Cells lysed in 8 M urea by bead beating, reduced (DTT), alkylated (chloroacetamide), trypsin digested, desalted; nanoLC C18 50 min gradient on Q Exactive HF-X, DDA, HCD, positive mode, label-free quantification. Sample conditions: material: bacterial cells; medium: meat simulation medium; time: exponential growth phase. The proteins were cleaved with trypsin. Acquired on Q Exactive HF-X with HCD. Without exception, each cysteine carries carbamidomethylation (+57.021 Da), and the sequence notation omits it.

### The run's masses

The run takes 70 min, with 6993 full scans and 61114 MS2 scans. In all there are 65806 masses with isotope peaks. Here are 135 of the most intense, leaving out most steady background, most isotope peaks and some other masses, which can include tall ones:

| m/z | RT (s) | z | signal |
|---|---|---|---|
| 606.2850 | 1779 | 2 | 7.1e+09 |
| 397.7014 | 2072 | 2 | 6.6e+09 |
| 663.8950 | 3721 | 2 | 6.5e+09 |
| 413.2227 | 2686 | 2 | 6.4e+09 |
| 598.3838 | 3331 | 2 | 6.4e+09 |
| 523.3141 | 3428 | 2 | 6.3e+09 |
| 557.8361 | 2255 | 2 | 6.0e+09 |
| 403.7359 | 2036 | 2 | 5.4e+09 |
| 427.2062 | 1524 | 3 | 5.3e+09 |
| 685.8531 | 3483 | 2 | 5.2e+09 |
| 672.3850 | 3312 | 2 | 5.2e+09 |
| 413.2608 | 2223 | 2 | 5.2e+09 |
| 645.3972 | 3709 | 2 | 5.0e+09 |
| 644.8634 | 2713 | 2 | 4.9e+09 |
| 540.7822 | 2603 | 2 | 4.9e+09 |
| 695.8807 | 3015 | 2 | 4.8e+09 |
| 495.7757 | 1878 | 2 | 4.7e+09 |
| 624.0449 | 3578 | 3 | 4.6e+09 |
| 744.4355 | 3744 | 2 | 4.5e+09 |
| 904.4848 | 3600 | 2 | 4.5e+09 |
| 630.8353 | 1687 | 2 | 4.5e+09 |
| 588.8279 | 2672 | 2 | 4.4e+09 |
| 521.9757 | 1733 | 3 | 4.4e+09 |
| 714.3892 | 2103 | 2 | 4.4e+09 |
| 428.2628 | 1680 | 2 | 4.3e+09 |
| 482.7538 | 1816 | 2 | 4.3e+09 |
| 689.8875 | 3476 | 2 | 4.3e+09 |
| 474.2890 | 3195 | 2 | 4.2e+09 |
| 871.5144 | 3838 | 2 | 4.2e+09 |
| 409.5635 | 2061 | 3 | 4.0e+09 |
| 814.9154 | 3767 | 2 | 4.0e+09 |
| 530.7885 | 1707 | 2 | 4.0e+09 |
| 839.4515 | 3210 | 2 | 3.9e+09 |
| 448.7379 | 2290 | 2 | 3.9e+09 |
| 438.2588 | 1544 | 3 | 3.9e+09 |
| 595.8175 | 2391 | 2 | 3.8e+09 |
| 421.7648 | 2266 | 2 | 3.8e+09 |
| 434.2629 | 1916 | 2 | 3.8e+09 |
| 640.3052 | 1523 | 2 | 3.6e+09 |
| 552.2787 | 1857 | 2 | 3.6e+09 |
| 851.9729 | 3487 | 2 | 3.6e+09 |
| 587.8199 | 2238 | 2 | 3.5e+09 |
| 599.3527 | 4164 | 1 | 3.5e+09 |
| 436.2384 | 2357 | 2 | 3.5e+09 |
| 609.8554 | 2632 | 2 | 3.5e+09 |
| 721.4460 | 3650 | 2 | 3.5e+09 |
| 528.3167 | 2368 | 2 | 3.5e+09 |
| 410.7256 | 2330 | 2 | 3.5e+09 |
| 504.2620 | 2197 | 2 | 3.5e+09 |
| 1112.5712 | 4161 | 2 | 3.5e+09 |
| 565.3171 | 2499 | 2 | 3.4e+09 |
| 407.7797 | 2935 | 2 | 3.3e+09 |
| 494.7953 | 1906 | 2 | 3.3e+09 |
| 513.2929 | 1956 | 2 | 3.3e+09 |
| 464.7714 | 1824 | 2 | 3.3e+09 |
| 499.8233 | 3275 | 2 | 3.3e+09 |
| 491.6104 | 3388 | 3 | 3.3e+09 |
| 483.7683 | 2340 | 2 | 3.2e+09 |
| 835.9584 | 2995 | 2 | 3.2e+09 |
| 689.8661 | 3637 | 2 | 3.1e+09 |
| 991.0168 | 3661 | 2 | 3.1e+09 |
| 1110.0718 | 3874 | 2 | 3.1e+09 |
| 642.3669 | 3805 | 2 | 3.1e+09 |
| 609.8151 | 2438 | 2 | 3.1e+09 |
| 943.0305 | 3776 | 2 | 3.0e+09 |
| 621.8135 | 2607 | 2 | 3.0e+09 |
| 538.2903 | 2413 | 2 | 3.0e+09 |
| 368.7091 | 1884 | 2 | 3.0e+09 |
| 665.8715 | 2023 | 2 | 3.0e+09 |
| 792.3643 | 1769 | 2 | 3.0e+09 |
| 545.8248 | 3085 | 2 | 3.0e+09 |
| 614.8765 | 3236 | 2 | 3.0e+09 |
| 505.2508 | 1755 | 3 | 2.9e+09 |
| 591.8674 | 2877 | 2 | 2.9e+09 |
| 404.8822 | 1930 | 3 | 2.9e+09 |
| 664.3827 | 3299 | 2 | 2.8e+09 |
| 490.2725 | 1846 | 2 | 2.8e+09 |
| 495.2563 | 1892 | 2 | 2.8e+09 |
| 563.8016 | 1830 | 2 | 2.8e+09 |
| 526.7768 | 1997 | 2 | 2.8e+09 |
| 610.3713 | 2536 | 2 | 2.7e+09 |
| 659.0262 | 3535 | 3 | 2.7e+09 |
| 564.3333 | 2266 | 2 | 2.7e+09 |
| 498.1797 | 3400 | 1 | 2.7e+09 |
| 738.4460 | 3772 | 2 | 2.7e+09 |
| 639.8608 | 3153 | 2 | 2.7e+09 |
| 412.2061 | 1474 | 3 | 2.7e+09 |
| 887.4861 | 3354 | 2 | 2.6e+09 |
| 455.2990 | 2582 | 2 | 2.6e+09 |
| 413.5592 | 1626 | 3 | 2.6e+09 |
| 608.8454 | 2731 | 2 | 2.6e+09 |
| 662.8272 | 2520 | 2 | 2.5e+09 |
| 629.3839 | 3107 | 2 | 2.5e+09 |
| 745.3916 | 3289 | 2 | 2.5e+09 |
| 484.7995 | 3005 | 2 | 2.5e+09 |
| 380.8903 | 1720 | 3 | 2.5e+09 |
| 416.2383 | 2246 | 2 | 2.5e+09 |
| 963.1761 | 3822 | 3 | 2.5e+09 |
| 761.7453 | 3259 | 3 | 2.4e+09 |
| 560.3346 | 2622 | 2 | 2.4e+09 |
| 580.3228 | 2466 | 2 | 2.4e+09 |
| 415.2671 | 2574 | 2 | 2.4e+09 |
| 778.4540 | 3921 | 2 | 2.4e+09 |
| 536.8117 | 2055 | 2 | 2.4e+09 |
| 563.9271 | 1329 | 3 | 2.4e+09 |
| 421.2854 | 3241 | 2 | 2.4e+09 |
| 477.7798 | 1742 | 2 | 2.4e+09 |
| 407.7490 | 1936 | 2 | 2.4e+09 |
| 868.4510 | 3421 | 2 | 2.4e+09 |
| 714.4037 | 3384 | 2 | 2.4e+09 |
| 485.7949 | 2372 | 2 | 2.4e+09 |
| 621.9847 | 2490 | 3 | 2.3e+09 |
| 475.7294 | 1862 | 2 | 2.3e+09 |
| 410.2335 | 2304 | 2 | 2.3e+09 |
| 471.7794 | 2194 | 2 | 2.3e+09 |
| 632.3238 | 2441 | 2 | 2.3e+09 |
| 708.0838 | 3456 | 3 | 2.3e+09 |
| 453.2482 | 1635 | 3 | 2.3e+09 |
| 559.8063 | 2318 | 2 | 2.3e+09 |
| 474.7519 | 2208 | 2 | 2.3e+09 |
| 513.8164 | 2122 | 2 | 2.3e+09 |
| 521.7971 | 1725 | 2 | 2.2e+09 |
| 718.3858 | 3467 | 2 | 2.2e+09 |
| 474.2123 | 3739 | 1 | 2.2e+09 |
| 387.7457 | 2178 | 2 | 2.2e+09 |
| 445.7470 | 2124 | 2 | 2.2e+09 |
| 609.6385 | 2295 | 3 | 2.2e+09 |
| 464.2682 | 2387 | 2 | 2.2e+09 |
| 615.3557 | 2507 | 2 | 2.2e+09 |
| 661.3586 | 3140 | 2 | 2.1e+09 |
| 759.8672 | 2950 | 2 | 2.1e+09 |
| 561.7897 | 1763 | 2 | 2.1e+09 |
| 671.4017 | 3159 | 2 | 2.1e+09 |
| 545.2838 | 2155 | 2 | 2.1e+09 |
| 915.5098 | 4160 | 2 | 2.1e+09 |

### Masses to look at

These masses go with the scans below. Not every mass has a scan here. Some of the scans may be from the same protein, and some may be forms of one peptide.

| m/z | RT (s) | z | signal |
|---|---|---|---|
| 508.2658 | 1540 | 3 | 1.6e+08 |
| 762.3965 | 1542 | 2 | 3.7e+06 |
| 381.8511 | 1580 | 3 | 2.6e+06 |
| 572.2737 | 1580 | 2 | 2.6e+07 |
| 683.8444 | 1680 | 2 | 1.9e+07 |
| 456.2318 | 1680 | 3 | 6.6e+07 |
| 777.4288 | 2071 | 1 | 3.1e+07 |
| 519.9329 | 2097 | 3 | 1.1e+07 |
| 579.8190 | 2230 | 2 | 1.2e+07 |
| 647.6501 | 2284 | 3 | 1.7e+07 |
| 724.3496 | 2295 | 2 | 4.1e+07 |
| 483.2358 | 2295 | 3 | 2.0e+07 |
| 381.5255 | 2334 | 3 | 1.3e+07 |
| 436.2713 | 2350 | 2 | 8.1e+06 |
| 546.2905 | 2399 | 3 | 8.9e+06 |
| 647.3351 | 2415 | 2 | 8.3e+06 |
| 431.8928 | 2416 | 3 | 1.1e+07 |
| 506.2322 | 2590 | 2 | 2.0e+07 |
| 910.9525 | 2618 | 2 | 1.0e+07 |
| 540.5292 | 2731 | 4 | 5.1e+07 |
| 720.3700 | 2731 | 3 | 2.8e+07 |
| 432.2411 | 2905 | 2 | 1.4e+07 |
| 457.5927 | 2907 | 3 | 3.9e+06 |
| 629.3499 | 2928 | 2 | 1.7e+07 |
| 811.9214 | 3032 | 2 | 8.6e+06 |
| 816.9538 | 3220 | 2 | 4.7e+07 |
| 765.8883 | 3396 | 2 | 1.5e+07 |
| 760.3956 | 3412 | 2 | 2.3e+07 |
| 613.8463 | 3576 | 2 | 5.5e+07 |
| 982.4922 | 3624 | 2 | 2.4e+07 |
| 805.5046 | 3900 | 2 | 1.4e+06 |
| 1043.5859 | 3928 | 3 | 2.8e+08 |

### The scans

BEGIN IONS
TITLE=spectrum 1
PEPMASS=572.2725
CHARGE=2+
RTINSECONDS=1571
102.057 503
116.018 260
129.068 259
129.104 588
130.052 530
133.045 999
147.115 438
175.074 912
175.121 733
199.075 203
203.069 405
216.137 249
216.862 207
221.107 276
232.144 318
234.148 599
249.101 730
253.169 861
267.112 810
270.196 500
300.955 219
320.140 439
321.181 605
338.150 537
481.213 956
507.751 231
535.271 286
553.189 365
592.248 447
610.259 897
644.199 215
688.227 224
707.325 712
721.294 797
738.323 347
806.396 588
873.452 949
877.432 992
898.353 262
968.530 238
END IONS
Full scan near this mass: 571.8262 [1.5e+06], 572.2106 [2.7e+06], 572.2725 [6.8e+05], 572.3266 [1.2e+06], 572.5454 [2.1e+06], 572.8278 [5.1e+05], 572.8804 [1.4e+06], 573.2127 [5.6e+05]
Leading candidate: EHAVGDICSR, 99%
Protein: RNA polymerase subunit sigma-70 (CKN69_02605, A0A2R8A4C1)
Interpreted peaks:
  133.045 immonium C(cam)
  877.432 y8
  267.112 b2
  175.121 y1
  249.101 b2-H2O
  707.325 y6
  806.396 y7
  338.150 b3
  102.057 a1
  320.140 b3-H2O
  535.271 y4
  507.751 y9++

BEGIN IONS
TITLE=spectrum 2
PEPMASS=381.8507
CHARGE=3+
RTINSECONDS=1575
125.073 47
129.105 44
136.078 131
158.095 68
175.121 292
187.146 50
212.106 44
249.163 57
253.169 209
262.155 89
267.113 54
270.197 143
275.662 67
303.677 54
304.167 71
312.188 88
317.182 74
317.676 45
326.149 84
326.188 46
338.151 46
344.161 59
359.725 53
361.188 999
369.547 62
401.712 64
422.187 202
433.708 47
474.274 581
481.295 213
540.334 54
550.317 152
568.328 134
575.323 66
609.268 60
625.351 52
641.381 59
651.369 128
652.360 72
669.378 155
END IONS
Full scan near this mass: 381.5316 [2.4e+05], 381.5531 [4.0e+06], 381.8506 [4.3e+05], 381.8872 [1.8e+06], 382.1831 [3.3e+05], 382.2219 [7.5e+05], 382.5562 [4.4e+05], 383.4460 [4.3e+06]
The same neutral mass as scan 1, at another charge and at about the same time. Recurring here: that scan's b2, b3 and y1.
Leading candidate: EHAVGDICSR, 99%
Protein: RNA polymerase subunit sigma-70 (CKN69_02605, A0A2R8A4C1)
Interpreted peaks:
  175.121 y1
  422.187 y3
  262.155 y2
  158.095 y1-NH3
  609.268 b6
  267.113 b2
  338.151 b3

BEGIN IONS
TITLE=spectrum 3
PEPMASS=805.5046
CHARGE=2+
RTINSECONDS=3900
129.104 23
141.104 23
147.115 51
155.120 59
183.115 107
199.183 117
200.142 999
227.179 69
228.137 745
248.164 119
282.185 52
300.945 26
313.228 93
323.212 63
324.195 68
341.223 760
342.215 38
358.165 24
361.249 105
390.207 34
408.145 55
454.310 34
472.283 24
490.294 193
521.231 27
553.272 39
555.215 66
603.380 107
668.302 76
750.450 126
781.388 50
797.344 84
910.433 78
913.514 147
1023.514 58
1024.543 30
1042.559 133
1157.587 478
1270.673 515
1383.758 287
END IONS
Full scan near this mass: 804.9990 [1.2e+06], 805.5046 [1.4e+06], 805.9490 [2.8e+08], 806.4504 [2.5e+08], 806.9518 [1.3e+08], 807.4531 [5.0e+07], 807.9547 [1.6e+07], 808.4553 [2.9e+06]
Leading candidate: unidentified

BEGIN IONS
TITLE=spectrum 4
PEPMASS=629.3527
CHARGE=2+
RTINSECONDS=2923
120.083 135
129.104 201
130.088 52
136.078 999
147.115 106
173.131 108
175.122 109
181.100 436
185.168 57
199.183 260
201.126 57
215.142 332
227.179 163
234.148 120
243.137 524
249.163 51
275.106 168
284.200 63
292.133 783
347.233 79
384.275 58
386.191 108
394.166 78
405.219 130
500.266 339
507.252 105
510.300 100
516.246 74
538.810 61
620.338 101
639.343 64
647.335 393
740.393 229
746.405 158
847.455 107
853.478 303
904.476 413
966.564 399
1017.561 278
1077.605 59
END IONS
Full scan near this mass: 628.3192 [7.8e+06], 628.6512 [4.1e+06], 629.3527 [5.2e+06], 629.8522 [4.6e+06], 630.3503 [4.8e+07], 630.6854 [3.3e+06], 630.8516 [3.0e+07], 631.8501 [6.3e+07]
Leading candidate: YQIITEYISK, 90%
Protein: RNA polymerase subunit sigma-70 (CKN69_02605, A0A2R8A4C1)
Interpreted peaks:
  136.078 immonium Y
  292.133 b2
  966.564 y8
  215.142 internal-IT
  853.478 y7
  199.183 internal-II-CO
  740.393 y6
  129.104 y1-H2O
  275.106 b2-NH3
  227.179 internal-II
  405.219 b3
  234.148 y2
  173.131 internal-IS-CO
  147.115 y1
  507.252 internal-ITEY
  620.338 precursor-H2O++
  510.300 y4
  347.233 y3
  394.166 internal-TEY
  639.343 y5
  538.810 y9-H2O++
  1077.605 y9-NH3
  201.126 internal-IS
  130.088 y1-NH3

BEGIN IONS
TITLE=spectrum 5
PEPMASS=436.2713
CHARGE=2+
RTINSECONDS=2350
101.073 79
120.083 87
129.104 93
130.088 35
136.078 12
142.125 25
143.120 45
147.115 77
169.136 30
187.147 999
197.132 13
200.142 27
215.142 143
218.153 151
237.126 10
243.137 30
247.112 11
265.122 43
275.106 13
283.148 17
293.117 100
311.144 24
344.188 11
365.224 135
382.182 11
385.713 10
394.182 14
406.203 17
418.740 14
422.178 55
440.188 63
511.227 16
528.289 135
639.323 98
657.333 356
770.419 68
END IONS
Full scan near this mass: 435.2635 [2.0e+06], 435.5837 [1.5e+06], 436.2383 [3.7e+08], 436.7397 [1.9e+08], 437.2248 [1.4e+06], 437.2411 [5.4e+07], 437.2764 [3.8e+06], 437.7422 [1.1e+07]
Leading candidate: GVEVVQLK, 60%
Protein: RNA polymerase subunit sigma-70 (CKN69_02605, A0A2R8A4C1), if the peptide is right
Interpreted peaks:
  129.104 a2
  147.115 y1
  130.088 y1-NH3

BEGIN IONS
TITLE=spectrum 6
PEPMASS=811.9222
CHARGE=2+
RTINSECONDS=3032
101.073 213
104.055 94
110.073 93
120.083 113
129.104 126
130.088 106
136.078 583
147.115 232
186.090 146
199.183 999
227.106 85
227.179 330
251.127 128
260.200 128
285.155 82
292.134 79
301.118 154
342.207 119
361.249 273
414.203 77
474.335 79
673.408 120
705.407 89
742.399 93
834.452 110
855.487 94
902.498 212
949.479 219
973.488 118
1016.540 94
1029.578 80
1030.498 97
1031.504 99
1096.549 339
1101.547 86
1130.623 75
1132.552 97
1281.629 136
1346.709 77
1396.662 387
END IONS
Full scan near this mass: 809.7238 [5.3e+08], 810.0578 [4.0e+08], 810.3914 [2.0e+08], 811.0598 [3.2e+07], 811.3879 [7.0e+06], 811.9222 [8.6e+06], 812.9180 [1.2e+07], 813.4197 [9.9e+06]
Leading candidate: IIDGQFDECAITLK, 99%
Protein: Phosphohydrolase (CKN69_09725, A0A7Z8CX49)
Interpreted peaks:
  199.183 a2
  1396.662 y12
  1096.549 y9
  227.179 b2
  361.249 y3
  147.115 y1
  949.479 y8
  101.073 immonium Q
  301.118 internal-DGQ
  186.090 internal-GQ
  1281.629 y11
  260.200 y2
  129.104 y1-H2O
  342.207 b3
  120.083 immonium F
  834.452 y7
  130.088 y1-NH3
  705.407 y6
  474.335 y4
  414.203 internal-IDGQ
Another precursor seems to contribute: SLGAHYIISGGQTMNPSTEDILK [z=3] - b7 742.399, b8 855.487, y8 902.498, y9 1016.540

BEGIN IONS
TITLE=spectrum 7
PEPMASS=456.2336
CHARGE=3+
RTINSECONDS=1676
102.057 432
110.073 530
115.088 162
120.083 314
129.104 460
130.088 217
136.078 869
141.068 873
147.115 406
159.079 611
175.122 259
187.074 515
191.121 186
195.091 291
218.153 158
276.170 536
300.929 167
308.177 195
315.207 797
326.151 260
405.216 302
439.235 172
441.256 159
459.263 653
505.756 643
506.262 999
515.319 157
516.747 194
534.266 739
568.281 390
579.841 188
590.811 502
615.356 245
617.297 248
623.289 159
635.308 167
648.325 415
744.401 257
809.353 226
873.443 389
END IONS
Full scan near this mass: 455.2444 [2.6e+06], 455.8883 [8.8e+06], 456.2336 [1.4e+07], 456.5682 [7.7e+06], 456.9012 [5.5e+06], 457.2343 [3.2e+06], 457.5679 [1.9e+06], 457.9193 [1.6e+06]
Leading candidate: ADLGHEEGVGSPAK, 99%
Protein: DNA-binding response regulator (CKN69_01400, A0A2R7ZYJ2)
Interpreted peaks:
  315.207 y3
  534.266 y11++
  459.263 y5
  505.756 y10++
  159.079 a2
  110.073 immonium H
  187.074 b2
  590.811 y12++
  129.104 y1-H2O
  102.057 immonium E
  648.325 y13++
  147.115 y1
  873.443 y9
  195.091 internal-GH
  744.401 y8
  615.356 y7
  809.353 b8
  130.088 y1-NH3
  308.177 internal-LGH
  441.256 y5-H2O
  623.289 b6
  218.153 y2

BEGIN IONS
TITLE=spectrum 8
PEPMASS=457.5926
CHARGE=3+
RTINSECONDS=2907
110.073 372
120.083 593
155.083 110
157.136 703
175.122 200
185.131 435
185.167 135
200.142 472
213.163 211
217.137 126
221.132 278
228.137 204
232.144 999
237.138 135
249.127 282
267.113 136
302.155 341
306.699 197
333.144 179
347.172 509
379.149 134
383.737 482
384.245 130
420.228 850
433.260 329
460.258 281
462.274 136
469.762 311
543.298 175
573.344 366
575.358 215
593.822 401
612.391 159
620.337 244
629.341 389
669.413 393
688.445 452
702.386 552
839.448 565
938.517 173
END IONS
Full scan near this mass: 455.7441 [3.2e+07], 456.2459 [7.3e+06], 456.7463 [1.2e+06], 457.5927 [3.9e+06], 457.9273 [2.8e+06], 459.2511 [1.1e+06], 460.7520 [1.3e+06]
Leading candidate: IATFVHELIN[Deamidated]GR, 99%
Protein: Phosphohydrolase (CKN69_09725, A0A7Z8CX49)
Interpreted peaks:
  232.144 y2
  420.228 y7++
  157.136 a2
  120.083 immonium F
  839.448 y7
  702.386 y6
  347.172 y3
  185.131 b2
  593.822 y10++
  629.341 y11++
  110.073 immonium H
  573.344 y5
  469.762 y8++
  249.127 internal-TF
  460.258 y4
  221.132 internal-TF-CO
  620.337 y11-H2O++
  175.122 y1
  543.298 y9++
  938.517 y8
  267.113 internal-HE
  237.138 internal-VH

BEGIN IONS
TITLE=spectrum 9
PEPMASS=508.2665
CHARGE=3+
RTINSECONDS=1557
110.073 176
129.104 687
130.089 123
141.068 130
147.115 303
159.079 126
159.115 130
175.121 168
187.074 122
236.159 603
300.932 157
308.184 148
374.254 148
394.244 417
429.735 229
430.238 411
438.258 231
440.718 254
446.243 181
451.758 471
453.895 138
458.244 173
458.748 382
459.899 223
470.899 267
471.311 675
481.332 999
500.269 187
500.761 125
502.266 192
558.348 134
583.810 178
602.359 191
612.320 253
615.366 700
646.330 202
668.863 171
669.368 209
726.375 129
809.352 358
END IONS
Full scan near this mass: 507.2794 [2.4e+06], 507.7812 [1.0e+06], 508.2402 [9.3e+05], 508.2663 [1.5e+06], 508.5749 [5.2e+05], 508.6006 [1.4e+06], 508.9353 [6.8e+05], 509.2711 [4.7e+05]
Leading candidate: no peptide assigned

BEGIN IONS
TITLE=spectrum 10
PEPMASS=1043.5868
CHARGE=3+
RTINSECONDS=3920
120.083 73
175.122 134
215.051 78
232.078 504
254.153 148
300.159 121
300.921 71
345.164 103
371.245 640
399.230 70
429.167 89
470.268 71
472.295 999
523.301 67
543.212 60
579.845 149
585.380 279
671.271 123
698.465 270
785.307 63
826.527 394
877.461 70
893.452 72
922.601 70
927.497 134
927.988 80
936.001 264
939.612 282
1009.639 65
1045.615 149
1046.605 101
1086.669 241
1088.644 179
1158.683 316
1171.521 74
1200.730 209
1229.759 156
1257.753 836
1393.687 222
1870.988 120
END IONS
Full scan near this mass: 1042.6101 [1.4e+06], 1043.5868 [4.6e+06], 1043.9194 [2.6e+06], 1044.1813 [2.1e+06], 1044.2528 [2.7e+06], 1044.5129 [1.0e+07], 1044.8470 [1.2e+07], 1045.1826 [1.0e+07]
Leading candidate: no confident match

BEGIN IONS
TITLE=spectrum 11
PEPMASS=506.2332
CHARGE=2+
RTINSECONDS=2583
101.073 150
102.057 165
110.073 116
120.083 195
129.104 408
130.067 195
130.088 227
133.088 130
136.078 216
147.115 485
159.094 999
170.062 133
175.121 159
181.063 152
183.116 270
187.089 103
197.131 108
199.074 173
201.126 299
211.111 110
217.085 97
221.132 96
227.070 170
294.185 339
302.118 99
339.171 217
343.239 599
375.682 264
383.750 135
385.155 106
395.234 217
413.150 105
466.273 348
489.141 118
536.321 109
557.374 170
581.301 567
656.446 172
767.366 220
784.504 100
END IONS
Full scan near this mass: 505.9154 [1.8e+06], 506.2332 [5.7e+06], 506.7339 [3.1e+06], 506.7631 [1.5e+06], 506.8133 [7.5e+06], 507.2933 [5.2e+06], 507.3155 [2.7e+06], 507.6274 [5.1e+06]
Leading candidate: EDWDATFK, 99%
Protein: DNA-binding response regulator (CKN69_01400, A0A2R7ZYJ2)
Interpreted peaks:
  159.094 immonium W
  581.301 y5
  147.115 y1
  129.104 y1-H2O
  466.273 y4
  294.185 y2
  375.682 y6-NH3++
  130.088 y1-NH3
  395.234 y3
  120.083 immonium F
  227.070 b2-H2O
  102.057 a1
  413.150 b3-H2O
  302.118 internal-DW
  217.085 a2

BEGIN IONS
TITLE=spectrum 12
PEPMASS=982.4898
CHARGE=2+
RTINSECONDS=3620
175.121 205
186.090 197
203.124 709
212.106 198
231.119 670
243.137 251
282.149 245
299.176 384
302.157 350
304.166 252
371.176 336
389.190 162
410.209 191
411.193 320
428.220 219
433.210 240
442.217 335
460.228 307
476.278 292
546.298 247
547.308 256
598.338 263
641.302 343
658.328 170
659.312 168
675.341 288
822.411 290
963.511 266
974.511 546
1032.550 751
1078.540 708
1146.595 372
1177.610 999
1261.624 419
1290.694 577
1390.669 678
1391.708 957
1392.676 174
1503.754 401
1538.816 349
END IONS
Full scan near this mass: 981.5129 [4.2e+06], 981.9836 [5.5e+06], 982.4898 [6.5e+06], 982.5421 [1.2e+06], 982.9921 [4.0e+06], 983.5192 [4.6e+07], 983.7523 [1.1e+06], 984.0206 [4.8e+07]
Leading candidate: MVASAIEDNPLFELEER selected as M+1, 90%
Interpreted peaks:
  1032.550 y8
  203.124 a2
  1390.669 y11
  231.119 b2
  1261.624 y10
  1503.754 y12
  1146.595 y9
  302.157 b3
  371.176 b4-H2O
  442.217 b5-H2O
  460.228 b5
  822.411 y6
  675.341 y5
  304.166 y2
  243.137 internal-IE
  546.298 y4
  433.210 y3
  175.121 y1
  212.106 internal-NP
  389.190 b4

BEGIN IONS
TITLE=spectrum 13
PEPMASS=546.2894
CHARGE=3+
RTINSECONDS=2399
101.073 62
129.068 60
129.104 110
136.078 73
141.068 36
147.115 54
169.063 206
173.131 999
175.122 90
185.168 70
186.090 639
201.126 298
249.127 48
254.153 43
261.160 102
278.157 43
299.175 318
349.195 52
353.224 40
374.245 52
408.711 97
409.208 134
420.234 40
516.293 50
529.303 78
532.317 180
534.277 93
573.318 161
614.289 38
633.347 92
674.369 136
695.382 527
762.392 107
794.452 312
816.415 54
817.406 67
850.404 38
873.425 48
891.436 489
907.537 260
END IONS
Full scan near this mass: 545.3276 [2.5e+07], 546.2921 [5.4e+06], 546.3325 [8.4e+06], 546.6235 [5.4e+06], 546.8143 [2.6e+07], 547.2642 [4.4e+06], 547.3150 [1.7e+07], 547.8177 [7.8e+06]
Leading candidate: DKLEYSNLTGNNLR, 90%
Protein: Phosphohydrolase (CKN69_09725, A0A7Z8CX49)
Interpreted peaks:
  573.318 y5
  674.369 y6
  175.122 y1
  136.078 immonium Y
  516.293 y4
  850.404 b7
Another precursor seems to contribute: GQLVYGTLGGK [z=2] - y1 147.115, b2 186.090, y3 261.160, b3 299.175, y4 374.245, y6 532.317, y7 695.382, y8 794.452, y9 907.537

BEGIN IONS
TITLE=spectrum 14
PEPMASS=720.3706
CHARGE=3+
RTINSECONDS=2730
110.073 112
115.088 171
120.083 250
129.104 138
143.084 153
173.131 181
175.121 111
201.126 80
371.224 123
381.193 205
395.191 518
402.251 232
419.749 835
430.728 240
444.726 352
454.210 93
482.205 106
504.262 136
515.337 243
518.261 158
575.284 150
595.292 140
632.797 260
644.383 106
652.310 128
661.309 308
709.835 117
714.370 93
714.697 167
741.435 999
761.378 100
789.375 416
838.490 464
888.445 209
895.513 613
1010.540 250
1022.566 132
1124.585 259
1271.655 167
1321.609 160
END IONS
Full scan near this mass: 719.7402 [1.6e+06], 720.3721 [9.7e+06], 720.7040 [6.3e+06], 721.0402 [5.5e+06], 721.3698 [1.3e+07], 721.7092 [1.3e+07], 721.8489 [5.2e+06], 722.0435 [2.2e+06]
Leading candidate: AADSHLGHVFNDGPPELGGLR, 99%
Protein: Peptide methionine sulfoxide reductase MsrB (msrB, A0A2R8A1G6)
Interpreted peaks:
  741.435 y7
  419.749 y8++
  895.513 y9
  395.191 b8++
  838.490 y8
  789.375 b8
  444.726 b9++
  661.309 b13++
  632.797 b12++
  1124.585 y11
  120.083 immonium F
  1010.540 y10
  515.337 y5
  402.251 y4
  888.445 b9
  115.088 a2
  1271.655 y12
  714.697 precursor-NH3+++
  1321.609 b13
  518.261 b10++
  143.084 b2
  575.284 b11++
  595.292 b6
  652.310 b7
  371.224 y7++
  709.835 b14++
  110.073 immonium H
  175.121 y1
  482.205 b5
  644.383 y6
  761.378 a8
  714.370 precursor-H2O+++
  454.210 a5

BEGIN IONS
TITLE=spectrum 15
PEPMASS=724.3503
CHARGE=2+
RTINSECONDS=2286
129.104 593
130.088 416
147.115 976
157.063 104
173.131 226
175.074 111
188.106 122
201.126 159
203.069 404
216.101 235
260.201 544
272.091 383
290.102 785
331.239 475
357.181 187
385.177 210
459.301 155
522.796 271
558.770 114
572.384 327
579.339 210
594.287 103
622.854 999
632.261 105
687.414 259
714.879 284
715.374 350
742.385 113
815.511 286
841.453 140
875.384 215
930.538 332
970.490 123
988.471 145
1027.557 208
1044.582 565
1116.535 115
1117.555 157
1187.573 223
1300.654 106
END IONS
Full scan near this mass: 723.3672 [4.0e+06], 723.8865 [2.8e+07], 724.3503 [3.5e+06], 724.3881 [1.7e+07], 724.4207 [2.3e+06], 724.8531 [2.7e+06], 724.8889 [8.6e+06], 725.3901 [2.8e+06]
Leading candidate: NTDFEVETDHLK, 99%
Protein: DNA-binding response regulator (CKN69_01400, A0A2R7ZYJ2)
Interpreted peaks:
  147.115 y1
  129.104 y1-H2O
  260.201 y2
  130.088 y1-NH3
  216.101 b2
  841.453 y7
  970.490 y8
  188.106 a2
  742.385 y6
Another precursor seems to contribute: SDSLNDKDLQALK [z=2] - b2 203.069, b3 290.102, y3 331.239, y4 459.301, y5 572.384, b6 632.261, y6 687.414, y7 815.511, b8 875.384, y8 930.538, b9 988.471, y9 1044.582, b10 1116.535, b11 1187.573, b12 1300.654

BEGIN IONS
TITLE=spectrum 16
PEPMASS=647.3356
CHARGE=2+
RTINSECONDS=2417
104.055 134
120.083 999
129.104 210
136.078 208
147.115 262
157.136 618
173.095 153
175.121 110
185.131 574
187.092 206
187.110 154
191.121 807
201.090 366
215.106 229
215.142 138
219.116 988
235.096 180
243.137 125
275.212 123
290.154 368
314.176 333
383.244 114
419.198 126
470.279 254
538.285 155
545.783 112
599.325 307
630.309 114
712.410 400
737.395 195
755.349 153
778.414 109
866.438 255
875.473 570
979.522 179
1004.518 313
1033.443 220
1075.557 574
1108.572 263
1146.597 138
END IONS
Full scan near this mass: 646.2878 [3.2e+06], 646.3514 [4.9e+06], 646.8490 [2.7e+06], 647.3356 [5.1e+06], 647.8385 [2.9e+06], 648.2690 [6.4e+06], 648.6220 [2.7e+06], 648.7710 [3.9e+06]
Leading candidate: FAAEYLESHVK, 99%
Protein: RNA polymerase subunit sigma-70 (CKN69_02605, A0A2R8A4C1)
Interpreted peaks:
  120.083 immonium F
  219.116 b2
  191.121 a2
  1075.557 y9
  875.473 y7
  712.410 y6
  290.154 b3
  201.090 internal-AE
  1004.518 y8
  599.325 y5
  147.115 y1
  470.279 y4
  129.104 y1-H2O
  136.078 immonium Y
  538.285 y9++
  173.095 internal-AE-CO
  215.142 internal-LE-CO
  1146.597 y10
  419.198 b4
  243.137 internal-LE
  383.244 y3

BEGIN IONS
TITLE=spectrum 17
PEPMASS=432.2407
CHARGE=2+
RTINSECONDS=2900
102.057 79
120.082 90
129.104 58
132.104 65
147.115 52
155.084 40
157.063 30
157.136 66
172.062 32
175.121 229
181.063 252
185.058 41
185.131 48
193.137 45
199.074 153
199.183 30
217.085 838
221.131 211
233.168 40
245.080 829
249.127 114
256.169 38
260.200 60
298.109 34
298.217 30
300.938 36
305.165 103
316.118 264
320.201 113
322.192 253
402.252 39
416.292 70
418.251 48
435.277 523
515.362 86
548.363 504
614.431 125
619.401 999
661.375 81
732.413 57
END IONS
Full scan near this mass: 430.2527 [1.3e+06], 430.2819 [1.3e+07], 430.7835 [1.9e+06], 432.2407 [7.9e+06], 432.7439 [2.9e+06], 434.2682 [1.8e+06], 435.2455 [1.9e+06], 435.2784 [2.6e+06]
Leading candidate: DEALLFR, 99%
Protein: RNA polymerase subunit sigma-70 (CKN69_02605, A0A2R8A4C1)
Interpreted peaks:
  619.401 y5
  217.085 a2
  245.080 b2
  435.277 y3
  548.363 y4
  316.118 b3
  322.192 y2
  175.121 y1
  305.165 y2-NH3
  120.082 immonium F
  102.057 immonium E
  157.136 internal-AL-CO
  185.131 internal-AL
  418.251 y3-NH3
  298.109 b3-H2O
  298.217 internal-ALL

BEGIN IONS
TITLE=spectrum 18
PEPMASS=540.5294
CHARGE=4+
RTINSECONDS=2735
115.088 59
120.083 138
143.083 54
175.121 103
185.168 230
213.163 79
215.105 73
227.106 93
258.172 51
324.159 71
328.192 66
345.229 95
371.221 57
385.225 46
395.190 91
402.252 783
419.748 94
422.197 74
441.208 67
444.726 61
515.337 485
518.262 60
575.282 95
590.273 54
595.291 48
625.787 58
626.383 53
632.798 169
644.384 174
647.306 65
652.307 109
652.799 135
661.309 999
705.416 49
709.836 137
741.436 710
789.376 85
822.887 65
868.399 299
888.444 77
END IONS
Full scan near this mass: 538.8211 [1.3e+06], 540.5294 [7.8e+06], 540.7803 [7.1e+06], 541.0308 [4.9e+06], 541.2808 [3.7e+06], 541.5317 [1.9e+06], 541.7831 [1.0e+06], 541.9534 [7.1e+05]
Same neutral mass as scan 14, at another charge and at about the same time. Shared peaks include scan 14's b14++, y1, y4, y5, y6, y7, y7++ and y8++.
Leading candidate: AADSHLGHVFNDGPPELGGLR, 99%
Protein: Peptide methionine sulfoxide reductase MsrB (msrB, A0A2R8A1G6)
Interpreted peaks:
  661.309 b13++
  402.252 y4
  741.436 y7
  515.337 y5
  644.384 y6
  632.798 b12++
  120.083 immonium F
  709.836 b14++
  652.799 b13-NH3++
  652.307 b7
  175.121 y1
  345.229 y3
  575.282 b11++
  419.748 y8++
  227.106 internal-PE
  395.190 b8++
  789.376 b8
  888.444 b9
  422.197 b12+++
  324.159 internal-PPE
  441.208 b13+++
  822.887 b16++
  444.726 b9++
  518.262 b10++
  115.088 a2
  371.221 y7++
  143.083 b2
  258.172 y5++
  595.291 b6
  385.225 y4-NH3

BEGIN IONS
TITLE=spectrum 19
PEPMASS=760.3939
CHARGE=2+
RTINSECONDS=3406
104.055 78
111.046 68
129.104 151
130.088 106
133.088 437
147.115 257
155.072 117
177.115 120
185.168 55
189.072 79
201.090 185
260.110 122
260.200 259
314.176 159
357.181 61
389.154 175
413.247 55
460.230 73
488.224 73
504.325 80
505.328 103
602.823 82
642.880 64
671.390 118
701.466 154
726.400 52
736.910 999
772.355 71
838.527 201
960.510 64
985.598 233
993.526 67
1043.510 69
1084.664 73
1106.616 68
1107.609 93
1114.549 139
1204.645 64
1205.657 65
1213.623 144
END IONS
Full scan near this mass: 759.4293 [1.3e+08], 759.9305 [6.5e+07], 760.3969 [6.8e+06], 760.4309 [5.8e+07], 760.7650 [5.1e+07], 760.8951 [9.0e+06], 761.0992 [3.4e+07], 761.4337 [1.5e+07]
Leading candidate: VTDPFADLETLGNK, 60%
Protein: RNA polymerase subunit sigma-70 (CKN69_02605, A0A2R8A4C1), if the peptide is right
Interpreted peaks:
  147.115 y1
  130.088 y1-NH3
  602.823 y11++
  1205.657 y11 M+1
  1204.645 y11
  960.510 y9

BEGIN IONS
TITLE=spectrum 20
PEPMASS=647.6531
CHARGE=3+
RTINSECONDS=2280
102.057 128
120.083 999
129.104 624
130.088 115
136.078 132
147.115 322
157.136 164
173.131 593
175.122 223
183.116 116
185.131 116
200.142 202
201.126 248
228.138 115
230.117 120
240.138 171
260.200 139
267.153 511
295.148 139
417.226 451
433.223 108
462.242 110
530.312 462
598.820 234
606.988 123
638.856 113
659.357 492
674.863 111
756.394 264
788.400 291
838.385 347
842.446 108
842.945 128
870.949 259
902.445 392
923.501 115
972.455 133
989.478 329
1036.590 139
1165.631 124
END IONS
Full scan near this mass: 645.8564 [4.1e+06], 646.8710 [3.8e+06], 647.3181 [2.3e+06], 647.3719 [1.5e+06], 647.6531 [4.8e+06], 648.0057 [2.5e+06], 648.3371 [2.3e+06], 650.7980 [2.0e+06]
Leading candidate: FFDKEGNISNEEINQR selected as M+1, 99%
Protein: RNA polymerase subunit sigma-70 (CKN69_02605, A0A2R8A4C1)
Interpreted peaks:
  120.083 immonium F
  173.131 internal-IS-CO
  267.153 a2
  659.357 y5
  530.312 y4
  417.226 y3
  902.445 y7
  838.385 b7
  989.478 y8
  788.400 y6
  201.126 internal-IS
  175.122 y1
  200.142 internal-NI-CO
  295.148 b2
  972.455 y8-NH3
  102.057 immonium E
  183.116 internal-IS-H2O
  228.138 internal-NI

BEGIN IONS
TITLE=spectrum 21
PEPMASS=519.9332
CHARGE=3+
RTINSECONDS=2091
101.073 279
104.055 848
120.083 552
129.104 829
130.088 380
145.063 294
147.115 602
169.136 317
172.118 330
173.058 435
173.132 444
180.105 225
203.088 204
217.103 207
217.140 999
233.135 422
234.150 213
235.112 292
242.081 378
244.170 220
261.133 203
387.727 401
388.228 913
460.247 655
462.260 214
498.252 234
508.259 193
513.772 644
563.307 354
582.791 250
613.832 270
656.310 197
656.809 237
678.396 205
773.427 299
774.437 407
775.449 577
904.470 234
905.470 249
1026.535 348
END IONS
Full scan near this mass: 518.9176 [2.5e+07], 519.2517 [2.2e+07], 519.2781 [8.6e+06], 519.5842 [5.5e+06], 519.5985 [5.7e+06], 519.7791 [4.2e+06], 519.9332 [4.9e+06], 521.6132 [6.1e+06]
Leading candidate: no confident match

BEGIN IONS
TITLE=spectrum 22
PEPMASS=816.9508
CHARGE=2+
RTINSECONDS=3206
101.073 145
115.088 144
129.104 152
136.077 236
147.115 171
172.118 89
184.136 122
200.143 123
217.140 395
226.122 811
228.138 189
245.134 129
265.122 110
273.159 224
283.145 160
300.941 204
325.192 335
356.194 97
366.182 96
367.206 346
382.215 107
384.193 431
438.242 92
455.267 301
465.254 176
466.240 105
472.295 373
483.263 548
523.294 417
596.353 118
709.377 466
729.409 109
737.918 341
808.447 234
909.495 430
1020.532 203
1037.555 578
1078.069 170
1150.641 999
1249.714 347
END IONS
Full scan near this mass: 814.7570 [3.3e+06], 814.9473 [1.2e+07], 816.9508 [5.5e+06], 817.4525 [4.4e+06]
Leading candidate: TGPQVIQTVWGVGYK, 99%
Protein: DNA-binding response regulator (CKN69_01400, A0A2R7ZYJ2)
Interpreted peaks:
  1150.641 y10
  226.122 internal-PQ
  1037.555 y9
  483.263 b5
  709.377 y6
  384.193 b4
  909.495 y8
  523.294 y5
  1249.714 y11
  367.206 y3
  737.918 y13++
  325.192 internal-PQV
  455.267 a5
  136.077 immonium Y
  808.447 y7
  1020.532 y9-NH3
  228.138 a3
  465.254 b5-H2O
  147.115 y1
  283.145 internal-GPQ
  129.104 y1-H2O
  101.073 immonium Q
  596.353 b6
  729.409 y13-NH3++
  382.215 internal-GPQV
  466.240 b5-NH3
  366.182 b4-H2O

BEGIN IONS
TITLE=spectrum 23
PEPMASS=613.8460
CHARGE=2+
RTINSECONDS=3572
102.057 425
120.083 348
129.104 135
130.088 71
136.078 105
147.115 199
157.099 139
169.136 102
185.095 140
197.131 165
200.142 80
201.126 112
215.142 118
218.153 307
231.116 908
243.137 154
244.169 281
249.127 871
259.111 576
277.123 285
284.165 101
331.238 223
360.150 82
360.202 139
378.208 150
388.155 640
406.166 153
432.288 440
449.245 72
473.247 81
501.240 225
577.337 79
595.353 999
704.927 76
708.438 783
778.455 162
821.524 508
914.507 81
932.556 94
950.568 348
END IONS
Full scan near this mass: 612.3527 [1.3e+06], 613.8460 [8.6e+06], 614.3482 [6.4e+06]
Leading candidate: EFELLYTLAK, 99%
Protein: DNA-binding response regulator (CKN69_01400, A0A2R7ZYJ2)
Interpreted peaks:
  595.353 y5
  249.127 a2
  708.438 y6
  388.155 b3-H2O
  259.111 b2-H2O
  821.524 y7
  432.288 y4
  102.057 a1
  120.083 immonium F
  950.568 y8
  218.153 y2
  277.123 b2
  501.240 b4-H2O
  331.238 y3
  147.115 y1
  197.131 internal-TL-H2O
  243.137 internal-EL
  406.166 b3
  378.208 internal-LYT
  129.104 y1-H2O
  215.142 internal-TL
  201.126 y2-NH3
  136.078 immonium Y
  932.556 y8-H2O
  200.142 y2-H2O
  577.337 y5-H2O
  449.245 internal-YTLA
  130.088 y1-NH3

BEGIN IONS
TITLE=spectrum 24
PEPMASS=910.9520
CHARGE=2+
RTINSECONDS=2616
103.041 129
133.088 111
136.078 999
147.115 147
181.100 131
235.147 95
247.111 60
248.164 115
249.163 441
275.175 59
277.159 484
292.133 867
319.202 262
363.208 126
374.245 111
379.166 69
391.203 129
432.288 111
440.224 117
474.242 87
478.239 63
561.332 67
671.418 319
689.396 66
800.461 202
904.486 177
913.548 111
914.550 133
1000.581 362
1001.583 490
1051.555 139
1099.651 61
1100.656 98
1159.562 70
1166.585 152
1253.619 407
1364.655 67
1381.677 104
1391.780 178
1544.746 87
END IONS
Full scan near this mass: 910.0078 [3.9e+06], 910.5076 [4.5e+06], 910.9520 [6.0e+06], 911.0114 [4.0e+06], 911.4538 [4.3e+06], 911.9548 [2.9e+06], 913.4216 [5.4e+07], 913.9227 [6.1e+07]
Leading candidate: LYYQSDFSQQEIATK, 99%
Protein: RNA polymerase subunit sigma-70 (CKN69_02605, A0A2R8A4C1)
Interpreted peaks:
  136.078 immonium Y
  292.133 internal-YQ
  277.159 b2
  249.163 a2
  1253.619 y11
  319.202 y3
  904.486 y8
  1166.585 y10
  147.115 y1
  1051.555 y9
  440.224 b3
  248.164 y2
  432.288 y4
  1381.677 y12
  1544.746 y13
  379.166 internal-YQS
  561.332 y5
  1364.655 y12-NH3
  689.396 y6

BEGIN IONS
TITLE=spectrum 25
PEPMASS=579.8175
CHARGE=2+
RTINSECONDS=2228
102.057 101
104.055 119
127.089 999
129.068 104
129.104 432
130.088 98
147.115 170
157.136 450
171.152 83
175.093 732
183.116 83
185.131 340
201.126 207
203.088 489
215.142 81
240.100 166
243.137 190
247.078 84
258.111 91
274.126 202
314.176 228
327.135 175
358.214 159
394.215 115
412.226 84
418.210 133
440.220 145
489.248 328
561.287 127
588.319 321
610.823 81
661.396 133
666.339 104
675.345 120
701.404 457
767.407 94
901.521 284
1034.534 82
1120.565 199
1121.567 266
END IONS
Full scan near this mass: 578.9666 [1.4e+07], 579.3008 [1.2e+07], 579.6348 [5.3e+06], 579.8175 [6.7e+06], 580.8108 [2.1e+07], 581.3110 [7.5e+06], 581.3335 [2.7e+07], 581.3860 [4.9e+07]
Leading candidate: EQSILVAGGER, 99%
Protein: RNA polymerase subunit sigma-70 (CKN69_02605, A0A2R8A4C1)
Interpreted peaks:
  701.404 y7
  489.248 y5
  588.319 y6
  901.521 y9
  327.135 b3-H2O
  240.100 b2-H2O
  440.220 b4-H2O
  418.210 y4
  102.057 a1
  258.111 b2

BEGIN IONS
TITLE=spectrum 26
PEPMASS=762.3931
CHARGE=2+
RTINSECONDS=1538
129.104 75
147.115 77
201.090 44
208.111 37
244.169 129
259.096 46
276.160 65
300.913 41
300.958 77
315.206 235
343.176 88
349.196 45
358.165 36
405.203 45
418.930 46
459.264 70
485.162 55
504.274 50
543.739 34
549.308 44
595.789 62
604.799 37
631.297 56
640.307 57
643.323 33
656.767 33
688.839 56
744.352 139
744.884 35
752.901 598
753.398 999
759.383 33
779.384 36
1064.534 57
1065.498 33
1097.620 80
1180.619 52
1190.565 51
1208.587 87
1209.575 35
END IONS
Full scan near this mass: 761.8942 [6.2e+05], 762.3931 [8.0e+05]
Leading candidate: RADLGHEEGVGSPAK selected as M+1, 80%
Protein: DNA-binding response regulator (CKN69_01400, A0A2R7ZYJ2), if the peptide is right
Interpreted peaks:
  753.398 precursor-H2O++ M+1
  752.901 precursor-H2O++
  315.206 y3
  343.176 b3
  1208.587 b12
  147.115 y1
  129.104 y1-H2O
  459.264 y5
  595.789 b12-H2O++
  1064.534 b10
  688.839 b14++
  1180.619 y12
  1190.565 b12-H2O
  604.799 b12++
  779.384 b7

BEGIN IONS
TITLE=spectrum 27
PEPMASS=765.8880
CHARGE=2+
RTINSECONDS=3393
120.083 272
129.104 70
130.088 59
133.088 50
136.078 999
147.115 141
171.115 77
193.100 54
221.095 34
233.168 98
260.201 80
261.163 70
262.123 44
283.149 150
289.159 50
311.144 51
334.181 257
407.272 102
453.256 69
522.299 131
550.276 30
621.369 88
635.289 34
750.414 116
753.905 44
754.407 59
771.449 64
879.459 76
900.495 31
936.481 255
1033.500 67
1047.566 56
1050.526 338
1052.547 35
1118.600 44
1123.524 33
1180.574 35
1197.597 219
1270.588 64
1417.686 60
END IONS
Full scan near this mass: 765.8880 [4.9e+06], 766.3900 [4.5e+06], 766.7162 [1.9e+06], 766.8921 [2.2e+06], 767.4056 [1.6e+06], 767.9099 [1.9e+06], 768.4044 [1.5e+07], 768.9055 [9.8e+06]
Leading candidate: LGYFNGEEVDFLK, 99%
Protein: RNA polymerase subunit sigma-70 (CKN69_02605, A0A2R8A4C1)
Interpreted peaks:
  136.078 immonium Y
  1050.526 y9
  120.083 immonium F
  334.181 b3
  936.481 y8
  1197.597 y10
  283.149 internal-YF-CO
  147.115 y1
  522.299 y4
  750.414 y6
  407.272 y3
  233.168 internal-FL-CO
  621.369 y5
  260.201 y2
  171.115 b2
  879.459 y7
  261.163 internal-FL
  129.104 y1-H2O
  1033.500 y9-NH3
  1417.686 y12
  130.088 y1-NH3
  193.100 internal-GY-CO
  311.144 internal-YF
  262.123 internal-FN
  1180.574 y10-NH3
  221.095 internal-GY
  635.289 b6-NH3

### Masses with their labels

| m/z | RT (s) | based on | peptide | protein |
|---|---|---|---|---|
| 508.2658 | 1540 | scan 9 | not assigned | - |
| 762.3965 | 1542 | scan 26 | RADLGHEEGVGSPAK selected as M+1 (uncertain) | DNA-binding response regulator (A0A2R7ZYJ2), if the peptide is right |
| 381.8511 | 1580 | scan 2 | EHAVGDICSR | RNA polymerase subunit sigma-70 (A0A2R8A4C1) |
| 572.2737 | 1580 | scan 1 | EHAVGDICSR | RNA polymerase subunit sigma-70 (A0A2R8A4C1) |
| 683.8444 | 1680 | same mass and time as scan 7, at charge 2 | ADLGHEEGVGSPAK | DNA-binding response regulator (A0A2R7ZYJ2) |
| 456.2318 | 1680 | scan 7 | ADLGHEEGVGSPAK | DNA-binding response regulator (A0A2R7ZYJ2) |
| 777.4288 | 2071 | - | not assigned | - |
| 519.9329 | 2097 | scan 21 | not assigned | - |
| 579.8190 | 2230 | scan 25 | EQSILVAGGER | RNA polymerase subunit sigma-70 (A0A2R8A4C1) |
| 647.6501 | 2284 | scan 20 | FFDKEGNISNEEINQR selected as M+1 | RNA polymerase subunit sigma-70 (A0A2R8A4C1) |
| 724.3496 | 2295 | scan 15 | NTDFEVETDHLK | DNA-binding response regulator (A0A2R7ZYJ2) |
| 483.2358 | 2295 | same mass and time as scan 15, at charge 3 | NTDFEVETDHLK | DNA-binding response regulator (A0A2R7ZYJ2) |
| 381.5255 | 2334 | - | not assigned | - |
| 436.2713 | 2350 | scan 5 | GVEVVQLK (uncertain) | RNA polymerase subunit sigma-70 (A0A2R8A4C1), if the peptide is right |
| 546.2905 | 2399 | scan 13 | DKLEYSNLTGNNLR | Phosphohydrolase (A0A7Z8CX49) |
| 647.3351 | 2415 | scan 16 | FAAEYLESHVK | RNA polymerase subunit sigma-70 (A0A2R8A4C1) |
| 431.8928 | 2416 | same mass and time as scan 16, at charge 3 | FAAEYLESHVK | RNA polymerase subunit sigma-70 (A0A2R8A4C1) |
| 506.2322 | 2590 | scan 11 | EDWDATFK | DNA-binding response regulator (A0A2R7ZYJ2) |
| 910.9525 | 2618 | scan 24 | LYYQSDFSQQEIATK | RNA polymerase subunit sigma-70 (A0A2R8A4C1) |
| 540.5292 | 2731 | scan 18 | AADSHLGHVFNDGPPELGGLR | msrB |
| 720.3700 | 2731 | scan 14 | AADSHLGHVFNDGPPELGGLR | msrB |
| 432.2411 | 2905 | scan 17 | DEALLFR | RNA polymerase subunit sigma-70 (A0A2R8A4C1) |
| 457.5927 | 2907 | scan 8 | IATFVHELIN[Deamidated]GR | Phosphohydrolase (A0A7Z8CX49) |
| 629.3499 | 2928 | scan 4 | YQIITEYISK | RNA polymerase subunit sigma-70 (A0A2R8A4C1) |
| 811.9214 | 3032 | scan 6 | IIDGQFDECAITLK | Phosphohydrolase (A0A7Z8CX49) |
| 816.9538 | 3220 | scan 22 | TGPQVIQTVWGVGYK | DNA-binding response regulator (A0A2R7ZYJ2) |
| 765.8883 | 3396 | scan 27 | LGYFNGEEVDFLK | RNA polymerase subunit sigma-70 (A0A2R8A4C1) |
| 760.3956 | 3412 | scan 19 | VTDPFADLETLGNK (uncertain) | RNA polymerase subunit sigma-70 (A0A2R8A4C1), if the peptide is right |
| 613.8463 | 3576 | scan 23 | EFELLYTLAK | DNA-binding response regulator (A0A2R7ZYJ2) |
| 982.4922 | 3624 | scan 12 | MVASAIEDNPLFELEER selected as M+1 | - |
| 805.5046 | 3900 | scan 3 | not assigned | - |
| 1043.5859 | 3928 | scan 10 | not assigned | - |

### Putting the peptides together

- Scans 1, 2, 4, 16, 17, 20, 24, 25 and 27: 8 peptides of RNA polymerase subunit sigma-70 (CKN69_02605, A0A2R8A4C1). These scans cover residues 15-29, 87-107, 214-259 and 272-282 of its 312 residues. Scans 5 and 19 may belong here too.
- Scans 6, 8 and 13: 3 peptides of Phosphohydrolase (CKN69_09725, A0A7Z8CX49). These scans cover residues 204-217 and 666-691 of its 728 residues.
- Scans 7, 11, 15, 22 and 23: 5 peptides of DNA-binding response regulator (CKN69_01400, A0A2R7ZYJ2). These scans cover residues 23-30, 121-146, 168-177 and 218-232 of its 239 residues. Scan 26 may belong here too.